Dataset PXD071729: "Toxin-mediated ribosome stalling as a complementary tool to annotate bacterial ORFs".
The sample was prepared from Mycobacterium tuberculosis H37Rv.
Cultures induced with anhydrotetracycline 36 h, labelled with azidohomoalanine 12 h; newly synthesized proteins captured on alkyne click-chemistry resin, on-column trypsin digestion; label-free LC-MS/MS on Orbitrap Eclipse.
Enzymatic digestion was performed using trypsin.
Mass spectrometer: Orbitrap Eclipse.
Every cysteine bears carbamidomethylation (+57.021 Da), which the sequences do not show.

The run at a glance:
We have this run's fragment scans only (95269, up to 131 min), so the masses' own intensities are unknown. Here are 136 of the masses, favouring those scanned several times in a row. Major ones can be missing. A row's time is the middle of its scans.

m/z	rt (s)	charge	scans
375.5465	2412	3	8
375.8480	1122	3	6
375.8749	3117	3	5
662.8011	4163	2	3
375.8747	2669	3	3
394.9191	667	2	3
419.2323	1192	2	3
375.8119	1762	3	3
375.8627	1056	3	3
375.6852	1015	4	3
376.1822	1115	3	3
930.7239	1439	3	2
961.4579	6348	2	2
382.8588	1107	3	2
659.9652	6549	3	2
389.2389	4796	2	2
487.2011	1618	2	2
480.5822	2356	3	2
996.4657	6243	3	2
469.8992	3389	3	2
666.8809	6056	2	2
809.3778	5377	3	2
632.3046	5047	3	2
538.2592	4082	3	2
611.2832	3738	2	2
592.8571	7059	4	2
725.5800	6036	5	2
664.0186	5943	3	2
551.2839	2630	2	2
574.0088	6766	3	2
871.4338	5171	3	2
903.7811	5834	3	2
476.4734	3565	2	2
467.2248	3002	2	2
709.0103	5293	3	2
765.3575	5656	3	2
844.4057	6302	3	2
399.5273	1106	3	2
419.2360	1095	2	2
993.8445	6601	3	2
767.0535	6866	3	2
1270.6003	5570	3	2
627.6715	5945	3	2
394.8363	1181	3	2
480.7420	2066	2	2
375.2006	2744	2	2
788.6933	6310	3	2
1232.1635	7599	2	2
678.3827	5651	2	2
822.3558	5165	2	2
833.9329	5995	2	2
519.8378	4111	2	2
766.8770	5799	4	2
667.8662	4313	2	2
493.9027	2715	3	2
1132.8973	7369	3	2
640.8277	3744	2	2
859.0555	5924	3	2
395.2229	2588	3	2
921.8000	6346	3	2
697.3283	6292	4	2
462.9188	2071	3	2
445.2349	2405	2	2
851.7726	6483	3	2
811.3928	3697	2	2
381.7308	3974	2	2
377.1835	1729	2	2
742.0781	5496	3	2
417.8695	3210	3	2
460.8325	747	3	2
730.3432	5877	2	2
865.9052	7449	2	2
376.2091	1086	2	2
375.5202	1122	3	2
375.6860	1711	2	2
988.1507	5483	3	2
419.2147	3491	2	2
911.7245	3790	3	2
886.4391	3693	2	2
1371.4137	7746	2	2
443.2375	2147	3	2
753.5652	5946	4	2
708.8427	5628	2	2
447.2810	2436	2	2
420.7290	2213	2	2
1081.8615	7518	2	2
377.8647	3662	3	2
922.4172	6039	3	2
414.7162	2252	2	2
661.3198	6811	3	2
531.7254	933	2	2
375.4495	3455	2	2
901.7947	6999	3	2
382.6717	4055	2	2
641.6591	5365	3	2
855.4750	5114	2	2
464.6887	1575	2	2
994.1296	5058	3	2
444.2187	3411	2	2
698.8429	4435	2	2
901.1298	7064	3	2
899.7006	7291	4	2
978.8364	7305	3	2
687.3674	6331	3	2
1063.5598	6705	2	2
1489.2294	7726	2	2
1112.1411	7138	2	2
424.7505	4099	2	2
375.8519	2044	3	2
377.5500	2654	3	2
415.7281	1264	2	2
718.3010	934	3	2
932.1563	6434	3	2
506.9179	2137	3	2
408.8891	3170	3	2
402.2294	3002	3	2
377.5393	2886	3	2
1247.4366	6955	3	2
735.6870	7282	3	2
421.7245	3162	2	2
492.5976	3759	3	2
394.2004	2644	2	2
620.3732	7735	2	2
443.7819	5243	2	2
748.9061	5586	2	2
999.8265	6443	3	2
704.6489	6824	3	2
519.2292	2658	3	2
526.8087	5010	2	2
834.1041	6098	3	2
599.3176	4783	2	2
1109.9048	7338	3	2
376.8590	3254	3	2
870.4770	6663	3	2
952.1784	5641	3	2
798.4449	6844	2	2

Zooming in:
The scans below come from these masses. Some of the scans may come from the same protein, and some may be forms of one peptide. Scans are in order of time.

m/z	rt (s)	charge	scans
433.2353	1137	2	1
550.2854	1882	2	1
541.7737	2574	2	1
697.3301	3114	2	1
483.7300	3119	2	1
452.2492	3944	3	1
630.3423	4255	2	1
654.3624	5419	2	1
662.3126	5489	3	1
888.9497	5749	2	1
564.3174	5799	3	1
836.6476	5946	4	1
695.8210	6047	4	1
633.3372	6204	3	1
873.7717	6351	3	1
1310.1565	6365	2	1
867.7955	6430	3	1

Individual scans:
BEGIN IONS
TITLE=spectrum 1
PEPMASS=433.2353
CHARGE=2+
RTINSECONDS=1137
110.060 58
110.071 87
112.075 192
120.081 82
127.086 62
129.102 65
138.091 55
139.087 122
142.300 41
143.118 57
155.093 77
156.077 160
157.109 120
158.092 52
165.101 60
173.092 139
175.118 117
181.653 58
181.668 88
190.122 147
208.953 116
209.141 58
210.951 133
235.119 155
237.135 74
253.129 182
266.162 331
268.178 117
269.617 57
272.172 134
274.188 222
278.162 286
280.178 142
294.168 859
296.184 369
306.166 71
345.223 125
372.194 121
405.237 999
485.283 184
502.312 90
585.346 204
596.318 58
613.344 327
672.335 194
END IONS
Fragment matches: 110.071 -> imm H | 156.077 -> y1 | 235.119 -> y2-18 | 253.129 -> y2 | 372.194 -> b3 | 485.283 -> b4 | 585.346 -> a5 | 596.318 -> b5-17 | 613.344 -> b5
Assignment: RQSLQPH (95%)

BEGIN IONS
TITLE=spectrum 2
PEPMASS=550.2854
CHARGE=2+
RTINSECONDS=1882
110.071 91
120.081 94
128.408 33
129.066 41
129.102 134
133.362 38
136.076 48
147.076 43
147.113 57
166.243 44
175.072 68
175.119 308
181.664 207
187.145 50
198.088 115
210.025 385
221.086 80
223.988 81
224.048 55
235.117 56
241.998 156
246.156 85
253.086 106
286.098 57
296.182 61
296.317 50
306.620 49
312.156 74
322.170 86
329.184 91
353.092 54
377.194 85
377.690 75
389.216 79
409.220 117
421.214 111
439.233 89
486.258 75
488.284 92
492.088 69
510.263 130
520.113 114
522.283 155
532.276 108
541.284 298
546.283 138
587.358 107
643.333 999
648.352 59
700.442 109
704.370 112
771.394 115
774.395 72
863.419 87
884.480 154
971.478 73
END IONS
Fragment matches: 110.071 -> imm H | 136.076 -> imm Y | 175.119 -> y1 | 198.088 -> b2-18 | 246.156 -> y2 | 312.156 -> b3-17 | 322.170 -> y5(2+) | 329.184 -> b3 | 377.690 -> y6-17(2+) | 409.220 -> y3 | 439.233 -> b4-18 | 486.258 -> y8(2+) | 541.284 -> p-18(2+) | 546.283 -> y4 | 643.333 -> y5 | 771.394 -> y6 | 884.480 -> y7
Assignment: QSLQPHYAR (99%)

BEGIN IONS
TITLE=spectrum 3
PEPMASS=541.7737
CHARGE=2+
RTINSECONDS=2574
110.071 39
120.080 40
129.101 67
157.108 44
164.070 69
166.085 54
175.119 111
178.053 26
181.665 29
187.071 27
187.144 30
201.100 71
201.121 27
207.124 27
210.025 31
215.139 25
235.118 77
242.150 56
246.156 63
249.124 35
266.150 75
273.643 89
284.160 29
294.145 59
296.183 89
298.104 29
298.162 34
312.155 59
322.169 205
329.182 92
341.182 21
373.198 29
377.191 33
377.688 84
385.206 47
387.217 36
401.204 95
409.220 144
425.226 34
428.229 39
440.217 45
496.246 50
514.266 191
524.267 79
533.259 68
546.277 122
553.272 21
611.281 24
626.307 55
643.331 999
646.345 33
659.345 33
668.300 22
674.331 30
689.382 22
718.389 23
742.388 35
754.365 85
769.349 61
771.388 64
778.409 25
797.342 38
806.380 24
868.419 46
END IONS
Against scan 2, the neutral mass is about 17.02 Da lighter. Shared peaks include that scan's y1, y2, y3, y4, y5, y5(2+) and y6. Shifted by that mass: scan 2's b3 to 312.155.
Fragment matches: 110.071 -> imm H | 157.108 -> y1-18 | 175.119 -> y1 | 201.121 -> internal SL | 207.124 -> internal PH-28 | 235.118 -> internal PH | 242.150 -> internal LQ | 246.156 -> y2 | 273.643 -> y4(2+) | 284.160 -> a3 | 294.145 -> b3-18 | 312.155 -> b3 | 322.169 -> y5(2+) | 329.182 -> internal SLQ | 377.688 -> y6-17(2+) | 409.220 -> y3 | 440.217 -> b4 | 533.259 -> p-17(2+) | 546.277 -> y4 | 626.307 -> y5-17 | 643.331 -> y5 | 674.331 -> b6 | 754.365 -> y6-17 | 771.388 -> y6
Assignment: (pyro)-QSLQPHYAR (99%)

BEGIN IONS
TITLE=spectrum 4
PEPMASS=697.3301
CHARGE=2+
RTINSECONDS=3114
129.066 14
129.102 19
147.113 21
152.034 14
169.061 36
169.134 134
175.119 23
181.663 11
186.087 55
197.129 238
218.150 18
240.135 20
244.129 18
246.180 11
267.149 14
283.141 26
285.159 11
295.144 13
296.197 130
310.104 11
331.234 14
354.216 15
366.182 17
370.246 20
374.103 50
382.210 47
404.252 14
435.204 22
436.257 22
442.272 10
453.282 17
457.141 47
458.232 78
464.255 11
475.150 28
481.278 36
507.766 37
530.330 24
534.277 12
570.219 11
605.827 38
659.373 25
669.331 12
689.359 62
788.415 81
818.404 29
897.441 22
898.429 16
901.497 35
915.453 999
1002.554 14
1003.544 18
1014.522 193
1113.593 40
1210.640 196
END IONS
Fragment matches: 129.102 -> y1-18 | 147.113 -> y1 | 218.150 -> y2 | 331.234 -> y3 | 374.103 -> b3-18 | 475.150 -> b4-18 | 530.330 -> y5 | 659.373 -> y6 | 788.415 -> y7 | 901.497 -> y8 | 1002.554 -> y9
Assignment: EDM(ox)TLEEAQIAK (90%)

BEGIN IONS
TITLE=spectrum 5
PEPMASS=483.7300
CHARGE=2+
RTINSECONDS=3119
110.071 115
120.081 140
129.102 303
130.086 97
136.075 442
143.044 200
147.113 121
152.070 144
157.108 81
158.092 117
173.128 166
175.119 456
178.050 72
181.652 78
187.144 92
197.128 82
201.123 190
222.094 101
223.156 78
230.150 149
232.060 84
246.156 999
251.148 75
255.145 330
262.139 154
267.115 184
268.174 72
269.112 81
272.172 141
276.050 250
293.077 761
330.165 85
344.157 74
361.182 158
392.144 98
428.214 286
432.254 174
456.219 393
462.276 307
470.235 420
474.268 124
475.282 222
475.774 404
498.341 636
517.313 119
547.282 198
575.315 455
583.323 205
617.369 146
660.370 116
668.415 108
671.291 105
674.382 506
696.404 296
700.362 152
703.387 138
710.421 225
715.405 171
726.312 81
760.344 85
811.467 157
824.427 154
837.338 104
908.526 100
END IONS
Fragment matches: 157.108 -> y1-18 | 158.092 -> y1-17 | 175.119 -> y1 | 246.156 -> y2 | 517.313 -> y5 | 703.387 -> y6
Assignment: M(ox)DWAVTAR with an M+1 precursor (65%); alternatively none of these (35%)

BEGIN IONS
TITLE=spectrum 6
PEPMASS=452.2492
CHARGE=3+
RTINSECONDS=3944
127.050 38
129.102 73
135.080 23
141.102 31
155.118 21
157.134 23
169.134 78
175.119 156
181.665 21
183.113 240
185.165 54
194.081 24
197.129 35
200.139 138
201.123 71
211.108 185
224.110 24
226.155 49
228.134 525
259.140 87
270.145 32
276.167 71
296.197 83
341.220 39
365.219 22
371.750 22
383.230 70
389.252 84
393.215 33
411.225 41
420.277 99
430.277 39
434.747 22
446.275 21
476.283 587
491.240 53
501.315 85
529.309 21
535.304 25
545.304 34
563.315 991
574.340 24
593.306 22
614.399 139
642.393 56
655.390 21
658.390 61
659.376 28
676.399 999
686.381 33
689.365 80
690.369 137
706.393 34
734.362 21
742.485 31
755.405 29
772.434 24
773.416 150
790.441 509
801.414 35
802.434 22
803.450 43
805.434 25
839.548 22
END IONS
Fragment matches: 175.119 -> y1 | 371.750 -> y7(2+) | 420.277 -> y8(2+) | 430.277 -> y4 | 501.315 -> y5 | 535.304 -> y10(2+) | 614.399 -> y6 | 839.548 -> y8
Assignment: GDIDDPKLAAALR (90%)
Likely interfering peptide: LNLSSITR, 2+, precursor 452.27. Ions: 228.134 -> b2 | 276.167 -> y2 | 341.220 -> b3 | 389.252 -> y3 | 476.283 -> y4 | 563.315 -> y5 | 676.399 -> y6 | 790.441 -> y7

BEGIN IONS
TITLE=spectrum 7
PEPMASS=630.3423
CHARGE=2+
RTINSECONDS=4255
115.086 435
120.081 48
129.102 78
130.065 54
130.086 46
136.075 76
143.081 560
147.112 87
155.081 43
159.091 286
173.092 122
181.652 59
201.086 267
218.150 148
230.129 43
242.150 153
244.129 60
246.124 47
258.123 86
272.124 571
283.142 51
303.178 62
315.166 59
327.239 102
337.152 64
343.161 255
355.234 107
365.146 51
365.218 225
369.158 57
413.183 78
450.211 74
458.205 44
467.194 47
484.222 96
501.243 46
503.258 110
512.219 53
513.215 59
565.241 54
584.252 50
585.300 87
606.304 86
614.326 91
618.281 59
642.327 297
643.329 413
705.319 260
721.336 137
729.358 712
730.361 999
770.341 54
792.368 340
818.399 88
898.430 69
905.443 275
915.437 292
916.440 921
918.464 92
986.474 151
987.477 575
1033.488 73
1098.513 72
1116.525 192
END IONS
Fragment matches: 242.150 -> b3 | 327.239 -> a4 | 355.234 -> b4 | 606.304 -> y6 | 721.336 -> y7 | 792.368 -> y8 | 905.443 -> y9
Assignment: LGALIAN(deam)GAAMTR (75%); alternatively none of these (25%)

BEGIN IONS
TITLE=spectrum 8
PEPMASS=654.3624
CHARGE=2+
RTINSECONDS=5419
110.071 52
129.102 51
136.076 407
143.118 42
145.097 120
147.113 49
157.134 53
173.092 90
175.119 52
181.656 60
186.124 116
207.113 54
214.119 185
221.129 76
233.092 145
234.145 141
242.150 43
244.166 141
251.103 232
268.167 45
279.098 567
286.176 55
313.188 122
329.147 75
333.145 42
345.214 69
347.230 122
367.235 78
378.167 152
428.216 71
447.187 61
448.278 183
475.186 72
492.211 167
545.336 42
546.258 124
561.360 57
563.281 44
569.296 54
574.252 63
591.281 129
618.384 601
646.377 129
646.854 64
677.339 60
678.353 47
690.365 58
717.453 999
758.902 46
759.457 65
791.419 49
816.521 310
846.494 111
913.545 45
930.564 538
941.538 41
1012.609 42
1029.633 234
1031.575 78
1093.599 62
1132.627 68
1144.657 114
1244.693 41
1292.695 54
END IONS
Fragment matches: 129.102 -> y1-18 | 136.076 -> imm Y | 147.113 -> y1 | 186.124 -> internal VN-28 | 214.119 -> internal VN | 234.145 -> y2 | 251.103 -> a2 | 279.098 -> b2 | 313.188 -> internal VNV | 329.147 -> internal DVN | 347.230 -> y3 | 378.167 -> b3 | 428.216 -> internal DVNV | 448.278 -> y4 | 475.186 -> b4-17 | 492.211 -> b4 | 561.360 -> y5 | 563.281 -> a5 | 574.252 -> b5-17 | 591.281 -> b5 | 618.384 -> y6 | 717.453 -> y7 | 816.521 -> y8 | 913.545 -> y9-17 | 930.564 -> y9 | 1012.609 -> y10-17 | 1029.633 -> y10 | 1144.657 -> y11
Assignment: YDVNVVGLTLSK (99%)
Likely interfering peptide: TAIAETLQTGQSLTSITPK, 3+, precursor 654.02. Ions: 173.092 -> b2 | 244.166 -> y2 | 286.176 -> b3 | 345.214 -> y3 | 646.377 -> y6 | 759.457 -> y7 | 846.494 -> y8 | 1031.575 -> y10 | 1132.627 -> y11

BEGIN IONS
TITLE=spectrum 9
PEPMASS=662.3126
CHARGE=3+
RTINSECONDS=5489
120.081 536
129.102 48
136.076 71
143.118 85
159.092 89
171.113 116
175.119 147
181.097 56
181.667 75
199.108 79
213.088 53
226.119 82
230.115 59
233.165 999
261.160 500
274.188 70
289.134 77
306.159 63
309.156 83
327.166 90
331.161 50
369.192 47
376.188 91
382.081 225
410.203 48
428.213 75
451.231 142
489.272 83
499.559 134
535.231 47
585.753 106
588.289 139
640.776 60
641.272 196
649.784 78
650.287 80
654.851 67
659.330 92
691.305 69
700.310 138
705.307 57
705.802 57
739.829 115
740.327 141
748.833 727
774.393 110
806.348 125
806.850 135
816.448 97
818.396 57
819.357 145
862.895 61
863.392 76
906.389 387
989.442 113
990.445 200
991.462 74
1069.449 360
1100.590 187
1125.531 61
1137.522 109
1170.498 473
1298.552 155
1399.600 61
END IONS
Fragment matches: 120.081 -> imm F | 136.076 -> imm Y | 171.113 -> internal PT-28 | 175.119 -> y1 | 181.097 -> internal PT-18 | 199.108 -> internal PT | 213.088 -> internal DP | 226.119 -> y3(2+) | 230.115 -> internal TQ | 233.165 -> a2 | 261.160 -> b2 | 309.156 -> internal PTQ-18 | 327.166 -> internal PTQ | 331.161 -> internal TQT | 376.188 -> internal FLD | 428.213 -> internal PTQT | 451.231 -> y3 | 489.272 -> b4 | 535.231 -> y8(2+) | 585.753 -> y9(2+) | 588.289 -> y4 | 640.776 -> y10-18(2+) | 641.272 -> y10-17(2+) | 649.784 -> y10(2+) | 650.287 -> y10(2+) 13C | 659.330 -> y5 | 691.305 -> y11-18(2+) | 700.310 -> y11(2+) | 739.829 -> y12-18(2+) | 740.327 -> y12-17(2+) | 748.833 -> y12(2+) | 806.348 -> y13(2+) | 806.850 -> y13(2+) 13C | 819.357 -> y6 | 862.895 -> y14(2+) | 863.392 -> y14(2+) 13C | 906.389 -> y7 | 1069.449 -> y8 | 1170.498 -> y9 | 1298.552 -> y10 | 1399.600 -> y11
Assignment: LFLDPTQTYSCAHFER (99%)

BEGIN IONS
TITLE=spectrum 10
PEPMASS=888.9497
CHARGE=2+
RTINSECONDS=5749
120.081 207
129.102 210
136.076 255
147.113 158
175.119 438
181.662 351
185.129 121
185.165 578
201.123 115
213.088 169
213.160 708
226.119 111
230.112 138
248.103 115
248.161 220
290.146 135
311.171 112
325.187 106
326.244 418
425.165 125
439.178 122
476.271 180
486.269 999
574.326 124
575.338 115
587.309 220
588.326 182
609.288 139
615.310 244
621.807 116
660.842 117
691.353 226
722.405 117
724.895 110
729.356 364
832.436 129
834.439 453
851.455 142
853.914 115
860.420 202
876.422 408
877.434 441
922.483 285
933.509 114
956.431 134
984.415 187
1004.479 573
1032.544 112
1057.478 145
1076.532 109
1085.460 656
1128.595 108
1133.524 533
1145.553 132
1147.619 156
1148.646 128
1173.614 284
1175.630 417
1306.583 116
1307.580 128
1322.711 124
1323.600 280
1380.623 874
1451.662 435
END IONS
Fragment matches: 120.081 -> imm F | 175.119 -> y1 | 185.129 -> internal LA | 185.165 -> a2 | 213.160 -> b2 | 248.103 -> internal GW(kyn) | 290.146 -> y2 | 326.244 -> b3 | 486.269 -> y4 | 615.310 -> y5 | 729.356 -> y6 | 876.422 -> y7 | 1004.479 -> y8 | 1133.524 -> y9 | 1306.583 -> y10-17 | 1307.580 -> y10-17 13C | 1323.600 -> y10 | 1380.623 -> y11 | 1451.662 -> y12
Assignment: VLLAGW(kyn)EQFNEPVDR (90%)

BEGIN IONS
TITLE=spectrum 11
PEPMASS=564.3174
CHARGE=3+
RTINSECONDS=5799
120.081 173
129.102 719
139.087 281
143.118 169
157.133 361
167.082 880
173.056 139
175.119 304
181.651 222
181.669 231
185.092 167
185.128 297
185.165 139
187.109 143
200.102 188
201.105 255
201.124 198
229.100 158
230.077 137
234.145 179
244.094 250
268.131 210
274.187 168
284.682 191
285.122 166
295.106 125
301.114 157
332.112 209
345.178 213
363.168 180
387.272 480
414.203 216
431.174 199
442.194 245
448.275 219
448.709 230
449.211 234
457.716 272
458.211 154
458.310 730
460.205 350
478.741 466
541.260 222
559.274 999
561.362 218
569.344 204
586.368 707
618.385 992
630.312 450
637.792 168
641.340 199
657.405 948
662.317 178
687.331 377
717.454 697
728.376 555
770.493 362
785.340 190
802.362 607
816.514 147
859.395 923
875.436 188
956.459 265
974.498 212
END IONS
Compared with scan 8, this peptide measures about 383.22 Da heavier. The peaks in common include scan 8's y2, y4, y5, y6, y7 and y8. Shifted by that mass: that scan's b2 to 662.317 (b6 here), b4 to 875.436 (b8 here), b5 to 974.498 (b9 here).
Fragment matches: 129.102 -> y1-18 | 157.133 -> a2 | 185.128 -> b2 | 234.145 -> y2 | 448.275 -> y4 | 561.362 -> y5 | 618.385 -> y6 | 662.317 -> b6 | 717.454 -> y7 | 816.514 -> y8 | 875.436 -> b8 | 974.498 -> b9
Assignment: AIAQYDVNVVGLTLSK (99%)

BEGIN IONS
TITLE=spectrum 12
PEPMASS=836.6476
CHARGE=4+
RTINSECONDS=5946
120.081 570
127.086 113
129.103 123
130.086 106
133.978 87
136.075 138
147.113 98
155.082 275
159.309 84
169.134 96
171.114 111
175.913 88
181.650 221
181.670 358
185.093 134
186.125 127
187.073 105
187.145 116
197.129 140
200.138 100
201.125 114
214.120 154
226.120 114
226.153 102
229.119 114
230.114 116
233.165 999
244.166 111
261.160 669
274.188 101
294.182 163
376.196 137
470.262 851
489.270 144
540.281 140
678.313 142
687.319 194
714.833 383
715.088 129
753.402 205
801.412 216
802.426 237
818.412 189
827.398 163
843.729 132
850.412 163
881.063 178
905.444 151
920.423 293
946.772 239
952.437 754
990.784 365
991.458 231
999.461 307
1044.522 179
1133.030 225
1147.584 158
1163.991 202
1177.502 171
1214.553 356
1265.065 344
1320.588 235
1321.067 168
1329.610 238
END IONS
Against scan 9, this peptide measures about 1358.65 Da heavier. Shared peaks include that scan's b2 and b4. Shifted by that mass, divided by the ion's charge: that scan's y3(2+) to 905.444 (y15(2+) here), y8(2+) to 1214.553 (y20(2+) here), y9(2+) to 1265.065 (y21(2+) here).
Fragment matches: 120.081 -> imm F | 129.103 -> y1-18 | 130.086 -> y1-17 | 136.075 -> imm Y | 147.113 -> y1 | 200.138 -> y2-18 | 201.125 -> y2-17 | 233.165 -> a2 | 261.160 -> b2 | 489.270 -> b4 | 678.313 -> internal PTQTYS | 843.729 -> y21(3+) | 905.444 -> y15(2+) | 952.437 -> y24(3+) | 990.784 -> y25(3+) | 1133.030 -> y19(2+) | 1214.553 -> y20(2+) | 1265.065 -> y21(2+) | 1320.588 -> y22-17(2+)
Assignment: LFLDPTQTYSCAHFEREDMTLEEAQIAK (90%)

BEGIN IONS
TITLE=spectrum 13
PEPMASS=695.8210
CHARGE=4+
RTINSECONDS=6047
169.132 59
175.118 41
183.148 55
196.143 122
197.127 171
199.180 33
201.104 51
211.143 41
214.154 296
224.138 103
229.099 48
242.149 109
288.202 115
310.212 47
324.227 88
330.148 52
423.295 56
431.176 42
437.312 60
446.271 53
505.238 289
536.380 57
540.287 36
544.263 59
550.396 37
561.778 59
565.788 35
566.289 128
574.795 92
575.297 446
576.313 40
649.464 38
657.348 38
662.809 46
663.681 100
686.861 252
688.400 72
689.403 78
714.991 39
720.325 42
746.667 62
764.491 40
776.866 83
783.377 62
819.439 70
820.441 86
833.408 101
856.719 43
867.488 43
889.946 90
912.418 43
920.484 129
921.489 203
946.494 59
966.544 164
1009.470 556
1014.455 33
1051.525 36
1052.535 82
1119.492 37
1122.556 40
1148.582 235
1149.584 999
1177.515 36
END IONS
Fragment matches: 175.118 -> y1 | 505.238 -> y12(3+) | 746.667 -> y18(3+) | 1014.455 -> y8 | 1119.492 -> y18(2+) | 1177.515 -> y9
Assignment: VNDLTPHFEDVQAHYDLSDDFFR (60%); alternatively none of these (40%)
Likely interfering peptide: VPLLLLDSDIPENEHDLR, 3+, precursor 696.70. Ions: 197.127 -> b2 | 288.202 -> y2 | 310.212 -> b3 | 423.295 -> b4 | 536.380 -> b5 | 540.287 -> y4 | 649.464 -> b6 | 764.491 -> b7 | 783.377 -> y6 | 912.418 -> y7 | 966.544 -> b9 | 1009.470 -> y8 | 1122.556 -> y9

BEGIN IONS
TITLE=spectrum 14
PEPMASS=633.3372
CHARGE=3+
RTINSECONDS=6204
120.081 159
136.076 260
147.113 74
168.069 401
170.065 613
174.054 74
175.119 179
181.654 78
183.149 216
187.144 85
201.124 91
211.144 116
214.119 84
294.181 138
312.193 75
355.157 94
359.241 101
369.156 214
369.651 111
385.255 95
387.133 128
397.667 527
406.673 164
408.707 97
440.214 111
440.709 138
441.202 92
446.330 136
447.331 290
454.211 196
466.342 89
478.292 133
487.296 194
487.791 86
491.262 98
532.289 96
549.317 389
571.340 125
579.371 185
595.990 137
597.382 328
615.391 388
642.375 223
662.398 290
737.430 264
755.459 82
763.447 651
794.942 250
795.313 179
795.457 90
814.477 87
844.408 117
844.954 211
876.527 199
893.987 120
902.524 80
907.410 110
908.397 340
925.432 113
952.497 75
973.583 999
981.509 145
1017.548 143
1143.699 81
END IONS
Fragment matches: 175.119 -> y1 | 183.149 -> internal LP-28 | 211.144 -> internal LP | 294.181 -> internal PLT-18 | 312.193 -> internal PLT | 359.241 -> y3 | 369.156 -> b6-18(2+) | 369.651 -> b6-17(2+) | 387.133 -> b3-17 | 397.667 -> b7-18(2+) | 406.673 -> b7(2+) | 454.211 -> b8-18(2+) | 478.292 -> y8-18(2+) | 487.296 -> y8(2+) | 532.289 -> y4-17 | 549.317 -> y4 | 662.398 -> y5 | 763.447 -> y6 | 795.313 -> b7-17 | 876.527 -> y7 | 907.410 -> b8-18 | 908.397 -> b8-17 | 925.432 -> b8 | 973.583 -> y8 | 1143.699 -> y10
Assignment: QQM(ox)VDHGLPLTLW(kyn)LAR (90%)

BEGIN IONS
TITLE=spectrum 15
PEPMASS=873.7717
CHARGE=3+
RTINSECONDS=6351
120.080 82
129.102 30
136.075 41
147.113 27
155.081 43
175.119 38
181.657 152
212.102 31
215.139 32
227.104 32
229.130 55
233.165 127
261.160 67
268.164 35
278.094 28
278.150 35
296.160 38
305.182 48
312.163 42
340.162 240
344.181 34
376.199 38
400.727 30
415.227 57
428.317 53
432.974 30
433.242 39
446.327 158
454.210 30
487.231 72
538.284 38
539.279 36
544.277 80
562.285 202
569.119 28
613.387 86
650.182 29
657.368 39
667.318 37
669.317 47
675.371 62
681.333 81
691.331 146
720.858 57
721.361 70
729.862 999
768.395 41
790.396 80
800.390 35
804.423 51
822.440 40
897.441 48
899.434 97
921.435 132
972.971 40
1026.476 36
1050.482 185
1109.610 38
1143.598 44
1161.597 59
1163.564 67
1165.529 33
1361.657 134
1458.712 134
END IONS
Fragment matches: 120.080 -> imm F | 129.102 -> y1-18 | 147.113 -> y1 | 155.081 -> internal PG | 212.102 -> internal PGG | 215.139 -> internal TI | 233.165 -> a2 | 261.160 -> b2 | 278.150 -> internal PPT-18 | 296.160 -> internal PPT | 305.182 -> y3 | 340.162 -> internal PGGQ | 344.181 -> internal TEI | 415.227 -> y4-18 | 433.242 -> b4 | 538.284 -> internal PPTIE | 544.277 -> b5-18 | 562.285 -> b5 | 657.368 -> b6-18 | 675.371 -> b6 | 681.333 -> y12(2+) | 691.331 -> y6 | 720.858 -> y13-18(2+) | 721.361 -> y13-18(2+) 13C | 729.862 -> y13(2+) | 790.396 -> y7 | 804.423 -> b7-18 | 822.440 -> b7 | 899.434 -> y17(2+) | 921.435 -> y8 | 972.971 -> y18(2+) | 1050.482 -> y9 | 1143.598 -> b11-18 | 1161.597 -> b11 | 1163.564 -> y10 | 1361.657 -> y12 | 1458.712 -> y13
Assignment: FIATEIFPGGQPPTIEMVEEQSAK (99%)

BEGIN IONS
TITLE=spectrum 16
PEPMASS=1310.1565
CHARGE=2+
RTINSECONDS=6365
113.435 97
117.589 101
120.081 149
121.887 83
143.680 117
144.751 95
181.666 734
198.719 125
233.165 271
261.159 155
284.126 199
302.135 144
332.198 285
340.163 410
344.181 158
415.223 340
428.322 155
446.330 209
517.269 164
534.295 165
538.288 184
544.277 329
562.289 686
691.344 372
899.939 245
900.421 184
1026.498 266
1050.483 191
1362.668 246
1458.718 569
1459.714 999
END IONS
Same neutral mass as scan 15, at another charge and at about the same time. The peaks in common include that scan's b2, b5, y9 and y13.
Fragment matches: 120.081 -> imm F | 233.165 -> a2 | 261.159 -> b2 | 284.126 -> internal ATE-18 | 302.135 -> internal ATE | 332.198 -> b3 | 340.163 -> internal PGGQ | 344.181 -> internal TEI | 415.223 -> internal IATE | 534.295 -> a5 | 538.288 -> internal PPTIE | 544.277 -> b5-18 | 562.289 -> b5 | 1050.483 -> y9 | 1458.718 -> y13 | 1459.714 -> y13 13C
Assignment: FIATEIFPGGQPPTIEMVEEQSAK (60%); alternatively none of these (40%)

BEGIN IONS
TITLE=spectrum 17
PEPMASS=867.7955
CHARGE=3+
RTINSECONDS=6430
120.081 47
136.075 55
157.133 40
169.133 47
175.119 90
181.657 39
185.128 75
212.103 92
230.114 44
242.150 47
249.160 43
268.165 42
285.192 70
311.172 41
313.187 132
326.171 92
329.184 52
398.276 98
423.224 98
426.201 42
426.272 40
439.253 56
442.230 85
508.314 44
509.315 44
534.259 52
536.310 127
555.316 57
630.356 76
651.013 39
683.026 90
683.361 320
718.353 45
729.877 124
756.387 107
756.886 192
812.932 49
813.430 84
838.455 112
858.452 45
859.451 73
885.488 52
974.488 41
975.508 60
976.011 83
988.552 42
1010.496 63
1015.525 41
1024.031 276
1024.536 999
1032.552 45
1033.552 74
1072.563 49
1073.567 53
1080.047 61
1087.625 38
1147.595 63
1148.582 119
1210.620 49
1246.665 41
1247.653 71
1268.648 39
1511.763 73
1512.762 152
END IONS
Fragment matches: 120.081 -> imm F | 157.133 -> a2 | 175.119 -> y1 | 185.128 -> b2 | 242.150 -> internal AGI | 285.192 -> a4 | 313.187 -> b4 | 326.171 -> internal PVE | 398.276 -> a5 | 423.224 -> internal EPPV | 426.272 -> b5 | 439.253 -> internal PVEL | 536.310 -> internal PPVEL | 555.316 -> b6 | 630.356 -> y6 | 756.387 -> y15(2+) | 756.886 -> y15(2+) 13C | 812.932 -> y16(2+) | 813.430 -> y16(2+) 13C | 838.455 -> y8 | 975.508 -> y19(2+) | 976.011 -> y19(2+) 13C | 1010.496 -> y10 | 1015.525 -> y20-17(2+) | 1024.031 -> y20(2+) | 1080.047 -> y21-17(2+) | 1210.620 -> y12 | 1511.763 -> y15
Assignment: LAAGIEPPVELPFGSLGDAHGLAVDR (90%)

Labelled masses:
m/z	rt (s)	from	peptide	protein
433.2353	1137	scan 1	RQSLQPH	mmaA2
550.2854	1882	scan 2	QSLQPHYAR	mmaA2
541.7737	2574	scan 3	(pyro)-QSLQPHYAR	mmaA2
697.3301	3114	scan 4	EDM(ox)TLEEAQIAK	mmaA2
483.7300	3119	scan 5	M(ox)DWAVTAR with an M+1 precursor (uncertain)	Rv1480, if the peptide is right
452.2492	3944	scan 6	GDIDDPKLAAALR	Rv1480
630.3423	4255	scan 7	LGALIAN(deam)GAAMTR (uncertain)	Rv1480, if the peptide is right
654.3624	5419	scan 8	YDVNVVGLTLSK	mmaA2 (or a close relative)
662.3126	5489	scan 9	LFLDPTQTYSCAHFER	mmaA2
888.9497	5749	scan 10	VLLAGW(kyn)EQFNEPVDR	mmaA2
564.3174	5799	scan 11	AIAQYDVNVVGLTLSK	mmaA2
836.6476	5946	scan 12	LFLDPTQTYSCAHFEREDMTLEEAQIAK	mmaA2
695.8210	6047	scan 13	VNDLTPHFEDVQAHYDLSDDFFR (uncertain)	mmaA2, if the peptide is right
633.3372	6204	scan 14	QQM(ox)VDHGLPLTLW(kyn)LAR	mmaA2
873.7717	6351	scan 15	FIATEIFPGGQPPTIEMVEEQSAK	mmaA2
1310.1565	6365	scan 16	FIATEIFPGGQPPTIEMVEEQSAK (uncertain)	mmaA2, if the peptide is right
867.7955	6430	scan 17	LAAGIEPPVELPFGSLGDAHGLAVDR	Probable conserved membrane protein (I6X7J6)

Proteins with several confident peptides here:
- Scans 1, 2, 3, 4, 8, 9, 10, 11, 12, 14 and 15: 10 peptides of Cyclopropane mycolic acid synthase MmaA2 (mmaA2, Q79FX6). These scans cover residues 25-52, 82-97, 118-132, 175-190, 194-217 and 225-234 of its 287 residues. 1 of the peptides could also come from a close relative. Scans 13 and 16 may belong here too.